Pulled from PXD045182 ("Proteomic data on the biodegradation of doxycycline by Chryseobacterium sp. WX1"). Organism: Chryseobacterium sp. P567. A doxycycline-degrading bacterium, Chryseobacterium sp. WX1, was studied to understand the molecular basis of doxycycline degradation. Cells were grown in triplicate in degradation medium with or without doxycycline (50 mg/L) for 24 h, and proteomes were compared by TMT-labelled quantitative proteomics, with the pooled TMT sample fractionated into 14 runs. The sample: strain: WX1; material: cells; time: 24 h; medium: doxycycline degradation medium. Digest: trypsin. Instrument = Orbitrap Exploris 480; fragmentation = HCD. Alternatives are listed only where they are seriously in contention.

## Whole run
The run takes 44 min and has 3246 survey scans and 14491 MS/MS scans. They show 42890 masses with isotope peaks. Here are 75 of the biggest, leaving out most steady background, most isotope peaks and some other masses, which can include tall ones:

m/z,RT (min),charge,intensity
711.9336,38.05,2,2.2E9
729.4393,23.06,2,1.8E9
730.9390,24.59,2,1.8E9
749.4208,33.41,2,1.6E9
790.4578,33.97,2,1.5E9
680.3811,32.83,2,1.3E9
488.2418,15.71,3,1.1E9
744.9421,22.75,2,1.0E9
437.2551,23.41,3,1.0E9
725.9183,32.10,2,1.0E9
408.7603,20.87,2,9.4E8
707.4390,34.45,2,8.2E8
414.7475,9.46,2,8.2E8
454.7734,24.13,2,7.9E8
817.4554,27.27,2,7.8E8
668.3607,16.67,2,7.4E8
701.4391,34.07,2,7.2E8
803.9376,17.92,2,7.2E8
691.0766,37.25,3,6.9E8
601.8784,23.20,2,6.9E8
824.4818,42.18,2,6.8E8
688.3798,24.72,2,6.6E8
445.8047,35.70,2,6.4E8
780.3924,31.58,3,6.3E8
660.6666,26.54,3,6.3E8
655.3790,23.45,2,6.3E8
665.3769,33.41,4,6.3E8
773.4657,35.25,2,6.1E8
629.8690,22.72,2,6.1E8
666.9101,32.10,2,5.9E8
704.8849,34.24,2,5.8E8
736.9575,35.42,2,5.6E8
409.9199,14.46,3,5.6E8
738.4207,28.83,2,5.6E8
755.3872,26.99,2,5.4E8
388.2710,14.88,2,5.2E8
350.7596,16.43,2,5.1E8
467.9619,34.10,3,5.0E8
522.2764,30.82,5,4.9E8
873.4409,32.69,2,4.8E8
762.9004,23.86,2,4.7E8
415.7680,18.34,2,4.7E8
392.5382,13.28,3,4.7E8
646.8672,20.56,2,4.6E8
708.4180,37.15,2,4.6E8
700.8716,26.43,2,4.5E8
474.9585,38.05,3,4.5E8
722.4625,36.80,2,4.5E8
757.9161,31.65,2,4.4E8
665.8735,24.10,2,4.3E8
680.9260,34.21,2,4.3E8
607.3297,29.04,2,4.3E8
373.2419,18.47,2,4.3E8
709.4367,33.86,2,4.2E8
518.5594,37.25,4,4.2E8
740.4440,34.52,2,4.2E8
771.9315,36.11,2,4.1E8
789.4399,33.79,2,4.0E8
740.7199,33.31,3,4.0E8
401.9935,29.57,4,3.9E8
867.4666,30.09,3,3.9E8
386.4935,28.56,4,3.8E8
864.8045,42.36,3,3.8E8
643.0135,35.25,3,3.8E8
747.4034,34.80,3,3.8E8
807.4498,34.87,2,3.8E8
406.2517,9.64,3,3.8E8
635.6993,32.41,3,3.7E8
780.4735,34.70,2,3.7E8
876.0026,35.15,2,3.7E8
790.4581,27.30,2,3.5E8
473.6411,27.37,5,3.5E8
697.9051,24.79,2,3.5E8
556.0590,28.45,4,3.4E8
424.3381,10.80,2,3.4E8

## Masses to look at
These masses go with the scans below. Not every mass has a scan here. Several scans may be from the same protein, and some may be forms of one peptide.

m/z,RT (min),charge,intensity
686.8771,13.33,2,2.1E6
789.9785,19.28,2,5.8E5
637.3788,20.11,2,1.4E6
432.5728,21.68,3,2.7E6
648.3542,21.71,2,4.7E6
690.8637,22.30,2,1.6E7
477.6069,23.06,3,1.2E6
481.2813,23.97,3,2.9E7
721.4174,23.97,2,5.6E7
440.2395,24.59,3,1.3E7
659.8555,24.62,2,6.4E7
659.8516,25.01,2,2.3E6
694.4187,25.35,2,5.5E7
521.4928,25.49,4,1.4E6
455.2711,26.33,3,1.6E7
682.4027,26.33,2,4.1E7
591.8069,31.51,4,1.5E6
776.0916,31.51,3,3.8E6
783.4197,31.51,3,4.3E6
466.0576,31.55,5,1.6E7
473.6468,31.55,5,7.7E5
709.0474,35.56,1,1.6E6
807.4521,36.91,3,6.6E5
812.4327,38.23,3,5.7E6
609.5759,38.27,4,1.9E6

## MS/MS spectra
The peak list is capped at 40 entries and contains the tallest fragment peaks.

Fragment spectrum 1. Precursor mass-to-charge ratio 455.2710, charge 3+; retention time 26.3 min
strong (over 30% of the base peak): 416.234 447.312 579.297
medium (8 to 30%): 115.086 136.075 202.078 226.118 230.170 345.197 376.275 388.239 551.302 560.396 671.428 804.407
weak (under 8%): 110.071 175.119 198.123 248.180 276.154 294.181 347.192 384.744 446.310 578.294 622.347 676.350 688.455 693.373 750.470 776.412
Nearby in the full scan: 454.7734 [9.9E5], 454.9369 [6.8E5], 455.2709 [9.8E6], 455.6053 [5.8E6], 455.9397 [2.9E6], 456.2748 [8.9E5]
Fragment matches:
ion	m/z
Imm-Y	136.075
int(PQ-CO)	198.123
int(PQ)	226.118
intact tag	230.170
b1	345.197
y1	376.275
y5-NH3++	384.744
a2	388.239
b2	416.234
y2	447.312
a3	551.302
y3	560.396
b3	579.297
y4-NH3	671.428
b4	676.350
y4	688.455
a5	776.412
b5	804.407
Sequences that fit: {"[+229.1629]-DAYPQIAK[+229.1629]": "secure"}
Source protein: Type VI secretion system transmembrane protein TssO (EU348_11670, A0A411DN75, Chryseobacterium indologenes)

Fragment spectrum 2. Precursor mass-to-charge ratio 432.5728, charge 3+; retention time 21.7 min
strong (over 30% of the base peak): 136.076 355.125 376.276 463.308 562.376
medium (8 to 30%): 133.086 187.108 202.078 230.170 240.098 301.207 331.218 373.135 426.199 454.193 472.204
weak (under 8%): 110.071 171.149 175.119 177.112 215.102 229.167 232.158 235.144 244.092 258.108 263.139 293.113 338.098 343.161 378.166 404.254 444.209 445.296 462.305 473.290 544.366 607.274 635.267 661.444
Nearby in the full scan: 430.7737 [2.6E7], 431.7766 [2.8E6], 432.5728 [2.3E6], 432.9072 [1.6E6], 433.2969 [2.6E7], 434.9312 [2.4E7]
Fragment matches:
ion	m/z
Imm-Y	136.076
int(VS)	187.108
int(DV)	215.102
intact tag	230.170
y2++	232.158
int(VY-CO)	235.144
b2-H2O	240.098
int(QD)	244.092
b2	258.108
int(VY)	263.139
int(QDV)	343.161
b3-H2O	355.125
b3	373.135
y1	376.276
int(DVY)	378.166
a4	444.209
y2-H2O	445.296
b4-H2O	454.193
y2	463.308
b4	472.204
y3-H2O	544.366
y3	562.376
a5	607.274
b5	635.267
y4	661.444
Sequences that fit: {"EQDVYVVSK[+229.1629]": "secure"}
Source protein: Periplasmic chaperone PpiD (EU348_13335, A0A411DP82, Chryseobacterium indologenes)

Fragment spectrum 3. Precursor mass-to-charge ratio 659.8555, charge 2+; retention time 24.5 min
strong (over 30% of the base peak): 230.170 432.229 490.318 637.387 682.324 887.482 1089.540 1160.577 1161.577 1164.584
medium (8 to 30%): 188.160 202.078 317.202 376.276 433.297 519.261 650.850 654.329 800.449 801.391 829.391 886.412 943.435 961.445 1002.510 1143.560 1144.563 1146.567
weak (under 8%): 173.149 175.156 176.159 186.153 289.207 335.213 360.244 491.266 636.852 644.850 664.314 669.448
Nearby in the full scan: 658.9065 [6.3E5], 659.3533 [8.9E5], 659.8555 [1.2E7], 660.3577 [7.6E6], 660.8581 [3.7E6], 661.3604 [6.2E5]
Fragment matches:
ion	m/z
intact tag	230.170
a1	289.207
b1	317.202
y1	376.276
b2	432.229
y2	433.297
y3	490.318
a3	491.266
b3	519.261
y4	637.387
precursor-H2O++	650.850
a4	654.329
b4-H2O	664.314
b4	682.324
y5	800.449
b5	829.391
b6	886.412
y6	887.482
b7	943.435
y7	1002.510
Sequences that fit: {"[+229.1629]-SDSYFGGK[+229.1629]": "secure"}
Source protein: Ribokinase (EU348_05210, A0A411DJS6, Chryseobacterium indologenes)

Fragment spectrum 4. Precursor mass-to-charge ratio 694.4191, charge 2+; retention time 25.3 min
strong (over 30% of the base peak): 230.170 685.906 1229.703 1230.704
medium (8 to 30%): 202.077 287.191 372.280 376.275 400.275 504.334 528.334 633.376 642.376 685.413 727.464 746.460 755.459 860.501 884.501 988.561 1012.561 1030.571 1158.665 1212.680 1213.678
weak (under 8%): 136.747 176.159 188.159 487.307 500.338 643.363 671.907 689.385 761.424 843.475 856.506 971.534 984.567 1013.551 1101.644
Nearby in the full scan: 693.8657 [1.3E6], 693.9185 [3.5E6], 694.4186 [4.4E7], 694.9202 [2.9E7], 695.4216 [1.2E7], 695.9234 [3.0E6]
Fragment matches:
ion	m/z
intact tag	230.170
b1	287.191
a2	372.280
y1	376.275
b2	400.275
y2-NH3	487.307
a3	500.338
y2	504.334
b3	528.334
y3	633.376
b4	642.376
precursor-H2O++	685.413
precursor-NH3++	685.906
a5	727.464
y4	746.460
b5	755.459
y5-NH3	843.475
a6	856.506
y5	860.501
b6	884.501
y6-NH3	971.534
a7	984.567
y6	988.561
b7	1012.561
y7	1101.644
Sequences that fit: {"[+229.1629]-GIQNLEQK[+229.1629]": "secure"}
Source protein: Type VI secretion system transmembrane protein TssO (EU348_11670, A0A411DN75, Chryseobacterium indologenes)

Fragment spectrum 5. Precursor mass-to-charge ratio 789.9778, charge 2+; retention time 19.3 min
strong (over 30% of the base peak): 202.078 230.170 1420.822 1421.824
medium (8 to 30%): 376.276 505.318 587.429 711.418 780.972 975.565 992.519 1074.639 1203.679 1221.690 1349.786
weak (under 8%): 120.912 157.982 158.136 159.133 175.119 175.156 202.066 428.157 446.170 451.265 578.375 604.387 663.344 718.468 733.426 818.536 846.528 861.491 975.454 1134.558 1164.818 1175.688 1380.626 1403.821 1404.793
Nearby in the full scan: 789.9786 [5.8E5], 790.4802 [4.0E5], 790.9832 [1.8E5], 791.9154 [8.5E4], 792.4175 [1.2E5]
Fragment matches:
ion	m/z
intact tag	230.170
y1	376.276
y2	505.318
b1	587.429
y3	604.387
b2	718.468
y4	733.426
precursor-H2O++	780.972
a3	818.536
b3	846.528
y5	861.491
b4	975.565
y6	992.519
b5	1074.639
a6	1175.688
b6	1203.679
Sequences that fit: {"[+229.1629]-K[+229.1629]MQEVEK[+229.1629]": "probable"}
Source protein: Ribonuclease Y (rny, A0A411DLU8, Chryseobacterium indologenes)

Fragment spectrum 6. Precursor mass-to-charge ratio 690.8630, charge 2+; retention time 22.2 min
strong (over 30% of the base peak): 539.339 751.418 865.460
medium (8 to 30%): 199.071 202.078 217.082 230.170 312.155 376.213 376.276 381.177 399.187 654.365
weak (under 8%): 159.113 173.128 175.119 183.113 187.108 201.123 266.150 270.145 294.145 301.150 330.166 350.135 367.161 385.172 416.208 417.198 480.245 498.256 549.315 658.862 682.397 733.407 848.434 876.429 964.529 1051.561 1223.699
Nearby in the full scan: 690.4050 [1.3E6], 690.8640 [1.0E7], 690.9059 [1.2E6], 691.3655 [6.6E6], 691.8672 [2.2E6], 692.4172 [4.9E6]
Fragment matches:
ion	m/z
int(SV-CO)	159.113
int(SL-CO)	173.128
int(SL-H2O)	183.113
int(SV)	187.108
b2-H2O	199.071
int(SL)	201.123
b2	217.082
intact tag	230.170
int(SVN)	301.150
b3-H2O	312.155
b3	330.166
y1	376.276
b4-H2O	399.187
b4	417.198
b5-H2O	498.256
y2	539.339
y3	654.365
y4-H2O	733.407
y4	751.418
y5-NH3	848.434
y5	865.460
y6	964.529
y7	1051.561
Sequences that fit: {"ESLSVNPDYK[+229.1629]": "secure"}
Source protein: Biopolymer transporter ExbD (EG352_12700, A0A1Z3W579, Chryseobacterium indologenes)

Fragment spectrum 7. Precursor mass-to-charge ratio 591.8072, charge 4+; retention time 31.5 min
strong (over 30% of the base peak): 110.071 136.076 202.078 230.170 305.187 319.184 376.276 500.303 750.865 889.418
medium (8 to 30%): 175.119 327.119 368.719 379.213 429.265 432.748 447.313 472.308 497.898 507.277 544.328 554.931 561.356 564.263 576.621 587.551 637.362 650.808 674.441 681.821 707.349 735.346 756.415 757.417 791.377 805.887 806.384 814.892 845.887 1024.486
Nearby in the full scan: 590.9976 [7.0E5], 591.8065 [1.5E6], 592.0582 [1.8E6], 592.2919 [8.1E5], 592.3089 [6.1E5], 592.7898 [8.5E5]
Fragment matches:
ion	m/z
Imm-H	110.071
intact tag	230.170
b4++	319.184
b5++	368.719
y1	376.276
b2	429.265
b6++	432.748
y2	447.313
a3	472.308
b3	500.303
y3-NH3	544.328
y3	561.356
precursor-NH3++++	587.551
b4	637.362
y9++	650.808
y4	674.441
b10++	681.821
y10++	707.349
y11++	750.865
y12-H2O++	805.887
y12-NH3++	806.384
y12++	814.892
b13++	845.887
Sequences that fit: {"[+229.1629]-AQAHVQSIMEEAQLNAK[+229.1629] with a calcium ion in place of two protons (+37.947 Da); the site is not settled": "probable"}
Source protein: a variant or close relative of Ribonuclease Y (rny, A0A411DLU8, Chryseobacterium indologenes)

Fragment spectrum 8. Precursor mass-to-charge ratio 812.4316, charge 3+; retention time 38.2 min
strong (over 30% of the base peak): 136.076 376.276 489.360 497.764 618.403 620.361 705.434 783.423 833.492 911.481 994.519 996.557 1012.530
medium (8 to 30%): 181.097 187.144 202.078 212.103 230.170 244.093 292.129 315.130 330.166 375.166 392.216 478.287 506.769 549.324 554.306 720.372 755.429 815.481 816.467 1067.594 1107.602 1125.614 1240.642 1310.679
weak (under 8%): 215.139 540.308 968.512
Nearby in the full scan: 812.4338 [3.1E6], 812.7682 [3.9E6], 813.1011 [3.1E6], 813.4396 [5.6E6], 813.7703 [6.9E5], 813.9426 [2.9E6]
Fragment matches:
ion	m/z
Imm-Y	136.076
int(TI-CO)	187.144
int(TI)	215.139
intact tag	230.170
int(DQ)	244.093
int(YQ)	292.129
int(DQA)	315.130
int(TID)	330.166
y1	376.276
b2	478.287
y2	489.360
b3	549.324
y3	618.403
b4	620.361
y4	705.434
a5	755.429
b5	783.423
y5-H2O	815.481
y5-NH3	816.467
y5	833.492
b6	911.481
b7-H2O	994.519
y6	996.557
b7	1012.530
y7	1067.594
b8-H2O	1107.602
b8	1125.614
b9	1240.642
y9	1310.679
Sequences that fit: {"[+229.1629]-TFAAYQTIDQAYQSELK[+229.1629]": "secure"}
Source protein: Alpha/beta hydrolase (EU348_08655, A0A411DLP1, Chryseobacterium indologenes)

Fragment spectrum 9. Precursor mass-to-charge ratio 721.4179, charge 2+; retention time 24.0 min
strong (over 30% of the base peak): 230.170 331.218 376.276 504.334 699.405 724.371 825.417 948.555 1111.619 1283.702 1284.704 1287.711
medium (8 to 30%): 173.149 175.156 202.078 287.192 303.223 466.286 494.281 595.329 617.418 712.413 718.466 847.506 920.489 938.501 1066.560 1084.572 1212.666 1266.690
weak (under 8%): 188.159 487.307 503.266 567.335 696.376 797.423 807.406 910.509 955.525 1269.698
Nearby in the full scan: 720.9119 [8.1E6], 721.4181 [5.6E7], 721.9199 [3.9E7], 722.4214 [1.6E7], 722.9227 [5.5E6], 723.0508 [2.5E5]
Fragment matches:
ion	m/z
intact tag	230.170
a1	303.223
b1	331.218
y1	376.276
a2	466.286
y2-NH3	487.307
b2	494.281
y2	504.334
a3	567.335
b3	595.329
y3	617.418
a4	696.376
precursor-H2O++	712.413
y4	718.466
b4	724.371
a5	797.423
b5-H2O	807.406
b5	825.417
y5	847.506
a6	910.509
b6-H2O	920.489
b6	938.501
y6	948.555
b7	1066.560
y7	1111.619
Sequences that fit: {"[+229.1629]-TYTETLQK[+229.1629]": "secure"}
Source protein: Nitronate monooxygenase (EU348_16515, A0A411DU54, Chryseobacterium indologenes)

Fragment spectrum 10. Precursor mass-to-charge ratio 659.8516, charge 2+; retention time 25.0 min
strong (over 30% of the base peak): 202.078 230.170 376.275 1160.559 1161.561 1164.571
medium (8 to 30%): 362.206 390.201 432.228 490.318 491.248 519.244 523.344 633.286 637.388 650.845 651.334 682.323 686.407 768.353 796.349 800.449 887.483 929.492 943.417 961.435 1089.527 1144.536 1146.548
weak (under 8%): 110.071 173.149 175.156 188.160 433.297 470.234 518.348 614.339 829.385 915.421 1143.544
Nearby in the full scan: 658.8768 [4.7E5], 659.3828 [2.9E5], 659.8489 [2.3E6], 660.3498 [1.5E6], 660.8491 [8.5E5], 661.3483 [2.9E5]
Same precursor as scan 3. Recurring here: scan 3's b4, b5, y1, y2, y3, y4, y5 and y6.
Fragment matches:
ion	m/z
intact tag	230.170
y1	376.275
b2	432.228
y2	433.297
y3	490.318
y4	637.388
precursor-H2O++	650.845
b4	682.323
y5	800.449
b5	829.385
y6	887.483
Sequences that fit: {"[+229.1629]-SDSYFGGK[+229.1629]": "probable"}
Source protein: Ribokinase (EU348_05210, A0A411DJS6, Chryseobacterium indologenes)

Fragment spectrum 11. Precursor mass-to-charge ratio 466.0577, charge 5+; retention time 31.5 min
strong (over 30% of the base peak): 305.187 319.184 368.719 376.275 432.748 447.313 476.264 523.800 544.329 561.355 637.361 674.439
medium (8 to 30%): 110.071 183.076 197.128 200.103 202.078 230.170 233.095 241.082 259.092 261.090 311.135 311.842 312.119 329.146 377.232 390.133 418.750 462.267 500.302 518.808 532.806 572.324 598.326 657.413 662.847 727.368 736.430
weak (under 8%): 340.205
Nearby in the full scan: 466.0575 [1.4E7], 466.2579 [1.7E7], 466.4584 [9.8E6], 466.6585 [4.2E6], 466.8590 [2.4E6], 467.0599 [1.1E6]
Compared with scan 7, this peptide measures about 37.95 Da lighter. Shared peaks include scan 7's b4, b4++, b5++, b6++, y1, y2, y3 and y4. Shifted by that mass, divided by the ion's charge: scan 7's b10++ to 662.847.
Fragment matches:
ion	m/z
Imm-H	110.071
int(QA)	200.103
intact tag	230.170
int(ME-CO)	233.095
int(EE-H2O)	241.082
int(EE)	259.092
int(ME)	261.090
int(EAQ-H2O)	311.135
b4++	319.184
int(EAQ)	329.146
b5++	368.719
y1	376.275
int(MEE)	390.133
b6++	432.748
y2	447.313
b7++	476.264
b3	500.302
b8-H2O++	523.800
b8++	532.806
y3-NH3	544.329
y3	561.355
b9++	598.326
b4	637.361
y4-NH3	657.413
b10++	662.847
y4	674.439
b11++	727.368
b5	736.430
Sequences that fit: {"[+229.1629]-AQAHVQSIMEEAQLNAK[+229.1629]": "secure"}
Source protein: a variant or close relative of Ribonuclease Y (rny, A0A411DLU8, Chryseobacterium indologenes)

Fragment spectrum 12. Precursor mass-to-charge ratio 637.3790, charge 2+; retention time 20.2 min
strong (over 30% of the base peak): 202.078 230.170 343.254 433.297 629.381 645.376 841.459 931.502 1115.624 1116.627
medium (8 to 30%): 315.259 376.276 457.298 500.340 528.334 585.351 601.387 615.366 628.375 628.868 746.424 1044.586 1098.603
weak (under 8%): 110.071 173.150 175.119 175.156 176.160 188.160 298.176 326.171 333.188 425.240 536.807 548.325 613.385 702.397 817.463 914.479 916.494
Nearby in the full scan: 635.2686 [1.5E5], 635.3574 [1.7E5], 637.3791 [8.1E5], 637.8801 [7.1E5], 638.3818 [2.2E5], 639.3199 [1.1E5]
Fragment matches:
ion	m/z
intact tag	230.170
a1	315.259
b1	343.254
y1	376.276
y2	433.297
b2	457.298
a3	500.340
b3	528.334
y3	548.325
a4	601.387
precursor-H2O++	628.375
precursor-NH3++	628.868
b4	629.381
y4	645.376
y5	746.424
y6	817.463
b6	841.459
y7-NH3	914.479
y7	931.502
Sequences that fit: {"[+229.1629]-INATPDGK[+229.1629]": "secure"}
Source protein: Biopolymer transporter ExbD (EG352_12700, A0A1Z3W579, Chryseobacterium indologenes)

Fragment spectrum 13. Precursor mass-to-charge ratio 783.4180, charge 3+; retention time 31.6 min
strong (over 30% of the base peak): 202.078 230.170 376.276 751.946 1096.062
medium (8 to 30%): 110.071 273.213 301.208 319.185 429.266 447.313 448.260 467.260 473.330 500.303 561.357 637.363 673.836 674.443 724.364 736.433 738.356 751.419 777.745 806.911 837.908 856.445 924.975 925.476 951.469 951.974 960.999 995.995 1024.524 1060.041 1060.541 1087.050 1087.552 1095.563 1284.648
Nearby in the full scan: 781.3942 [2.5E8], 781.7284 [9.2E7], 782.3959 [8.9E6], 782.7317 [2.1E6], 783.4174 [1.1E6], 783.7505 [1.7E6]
Compared with scan 11, the neutral mass is about 21.98 Da heavier. Shared peaks include that scan's b3, b4, b4++, b5, y1, y2, y3 and y4. Moved by the same mass, divided by the ion's charge: that scan's b10++ to 673.836, b11++ to 738.356.
Fragment matches:
ion	m/z
Imm-H	110.071
intact tag	230.170
a1	273.213
b1	301.208
b4++	319.185
y1	376.276
b2	429.266
y2	447.313
b7-H2O++	467.260
b3	500.303
y3	561.357
b4	637.363
b10++	673.836
y4	674.443
b5	736.433
b11++	738.356
precursor-NH3+++	777.745
y12++	806.911
b13++	837.908
y13++	856.445
y14++	924.975
y14++ 13C	925.476
b15++	951.469
y15-NH3++	951.974
y16++	1024.524
y9	1284.648
Sequences that fit: {"[+229.1629]-AQAHVQSIMEEAQLNAK[+229.1629] plus a sodium ion in place of a proton (+21.982 Da), site not determined": "probable"}
Source protein: a variant or close relative of Ribonuclease Y (rny, A0A411DLU8, Chryseobacterium indologenes)

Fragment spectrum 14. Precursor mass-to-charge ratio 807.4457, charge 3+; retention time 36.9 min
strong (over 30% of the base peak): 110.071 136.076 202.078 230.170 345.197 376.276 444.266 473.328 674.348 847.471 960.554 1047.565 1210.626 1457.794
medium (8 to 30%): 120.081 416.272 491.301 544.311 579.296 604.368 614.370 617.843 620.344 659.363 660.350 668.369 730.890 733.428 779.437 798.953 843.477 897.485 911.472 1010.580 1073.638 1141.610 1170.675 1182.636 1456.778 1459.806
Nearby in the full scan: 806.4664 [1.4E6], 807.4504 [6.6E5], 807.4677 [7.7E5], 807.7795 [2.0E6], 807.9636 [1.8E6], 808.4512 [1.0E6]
Fragment matches:
ion	m/z
Imm-H	110.071
Imm-F	120.081
Imm-Y	136.076
intact tag	230.170
y1	376.276
y2	491.301
b4	614.370
y3	620.344
b10++	674.348
b11++	730.890
y4	733.428
b6	843.477
y5	847.471
y6	960.554
b8	1047.565
y7	1073.638
a9	1182.636
b9	1210.626
Sequences that fit: {"[+229.1629]-GVVETQFGYHIINIEDK[+229.1629]": "secure"}
Source protein: Periplasmic chaperone PpiD (EU348_13335, A0A411DP82, Chryseobacterium indologenes)

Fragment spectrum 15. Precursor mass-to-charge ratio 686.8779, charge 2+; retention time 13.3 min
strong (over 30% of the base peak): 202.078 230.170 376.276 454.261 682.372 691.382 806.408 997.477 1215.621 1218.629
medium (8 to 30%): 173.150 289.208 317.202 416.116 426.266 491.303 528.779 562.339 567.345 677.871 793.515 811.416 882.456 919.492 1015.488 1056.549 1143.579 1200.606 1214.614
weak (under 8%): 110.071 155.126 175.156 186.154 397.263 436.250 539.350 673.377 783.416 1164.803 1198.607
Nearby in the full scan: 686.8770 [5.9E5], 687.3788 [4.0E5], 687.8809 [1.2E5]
Fragment matches:
ion	m/z
Imm-H	110.071
intact tag	230.170
a1	289.208
b1	317.202
y1	376.276
a2	426.266
b2-H2O	436.250
b2	454.261
y2	491.303
y7++	528.779
a3	539.350
y3	562.339
b3	567.345
y4-H2O	673.377
precursor-H2O++	677.871
b4	682.372
y4	691.382
a5	783.416
y5	806.408
b5	811.416
b6	882.456
y6	919.492
b7	997.477
y7	1056.549
Sequences that fit: {"[+229.1629]-SHIDEADK[+229.1629]": "secure"}
Source protein: a variant or close relative of Ribokinase (EU348_05210, A0A411DJS6, Chryseobacterium indologenes)

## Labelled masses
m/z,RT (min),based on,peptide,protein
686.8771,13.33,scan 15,[+229.1629]-SHIDEADK[+229.1629],a variant or close relative of Ribokinase (A0A411DJS6)
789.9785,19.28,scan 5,[+229.1629]-K[+229.1629]MQEVEK[+229.1629],rny
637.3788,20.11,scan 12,[+229.1629]-INATPDGK[+229.1629],Biopolymer transporter ExbD (A0A1Z3W579)
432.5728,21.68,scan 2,EQDVYVVSK[+229.1629],Periplasmic chaperone PpiD (A0A411DP82)
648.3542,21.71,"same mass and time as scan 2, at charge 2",EQDVYVVSK[+229.1629],Periplasmic chaperone PpiD (A0A411DP82)
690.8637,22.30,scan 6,ESLSVNPDYK[+229.1629],Biopolymer transporter ExbD (A0A1Z3W579)
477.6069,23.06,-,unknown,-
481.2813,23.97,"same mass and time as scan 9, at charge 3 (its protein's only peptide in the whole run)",[+229.1629]-TYTETLQK[+229.1629],Nitronate monooxygenase (A0A411DU54) (rests on one peptide)
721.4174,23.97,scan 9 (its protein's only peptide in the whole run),[+229.1629]-TYTETLQK[+229.1629],Nitronate monooxygenase (A0A411DU54) (rests on one peptide)
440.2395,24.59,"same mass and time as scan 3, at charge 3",[+229.1629]-SDSYFGGK[+229.1629],Ribokinase (A0A411DJS6)
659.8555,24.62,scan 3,[+229.1629]-SDSYFGGK[+229.1629],Ribokinase (A0A411DJS6)
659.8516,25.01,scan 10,[+229.1629]-SDSYFGGK[+229.1629],Ribokinase (A0A411DJS6)
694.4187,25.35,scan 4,[+229.1629]-GIQNLEQK[+229.1629],Type VI secretion system transmembrane protein TssO (A0A411DN75)
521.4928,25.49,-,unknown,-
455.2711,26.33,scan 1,[+229.1629]-DAYPQIAK[+229.1629],Type VI secretion system transmembrane protein TssO (A0A411DN75)
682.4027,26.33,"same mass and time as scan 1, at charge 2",[+229.1629]-DAYPQIAK[+229.1629],Type VI secretion system transmembrane protein TssO (A0A411DN75)
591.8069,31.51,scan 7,"[+229.1629]-AQAHVQSIMEEAQLNAK[+229.1629] plus a calcium ion in place of two protons (+37.947 Da), site not determined",a variant or close relative of rny
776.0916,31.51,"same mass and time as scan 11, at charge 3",[+229.1629]-AQAHVQSIMEEAQLNAK[+229.1629],a variant or close relative of rny
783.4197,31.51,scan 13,[+229.1629]-AQAHVQSIMEEAQLNAK[+229.1629] with a sodium ion in place of a proton (+21.982 Da) (unlocalised),a variant or close relative of rny
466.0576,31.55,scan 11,[+229.1629]-AQAHVQSIMEEAQLNAK[+229.1629],a variant or close relative of rny
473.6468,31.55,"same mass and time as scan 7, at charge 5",[+229.1629]-AQAHVQSIMEEAQLNAK[+229.1629] + a calcium ion in place of two protons (+37.947 Da) (site open),a variant or close relative of rny
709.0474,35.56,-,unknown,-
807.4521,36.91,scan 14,[+229.1629]-GVVETQFGYHIINIEDK[+229.1629],Periplasmic chaperone PpiD (A0A411DP82)
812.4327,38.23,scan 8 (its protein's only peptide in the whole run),[+229.1629]-TFAAYQTIDQAYQSELK[+229.1629],Alpha/beta hydrolase (A0A411DLP1) (rests on one peptide)
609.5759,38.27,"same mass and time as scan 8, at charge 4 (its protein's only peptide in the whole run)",[+229.1629]-TFAAYQTIDQAYQSELK[+229.1629],Alpha/beta hydrolase (A0A411DLP1) (rests on one peptide)

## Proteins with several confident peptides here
- Scans 1 and 4: 2 peptides of Type VI secretion system transmembrane protein TssO (EU348_11670, A0A411DN75, Chryseobacterium indologenes). These scans cover residues 49-56 and 115-122 of its 174 residues.
- Scans 2 and 14: 2 peptides of Periplasmic chaperone PpiD (EU348_13335, A0A411DP82, Chryseobacterium indologenes). These scans cover residues 327-335 and 433-449 of its 717 residues.
- Scans 3, 10 and 15: 2 peptides of Ribokinase (EU348_05210, A0A411DJS6, Chryseobacterium indologenes) or of its close relatives.
- Scans 5, 7, 11 and 13: 2 peptides of Ribonuclease Y (rny, A0A411DLU8, Chryseobacterium indologenes) or of its close relatives.
- Scans 6 and 12: 2 peptides of Biopolymer transporter ExbD (EG352_12700, A0A1Z3W579, Chryseobacterium indologenes). These scans cover residues 62-69 and 152-161 of its 202 residues.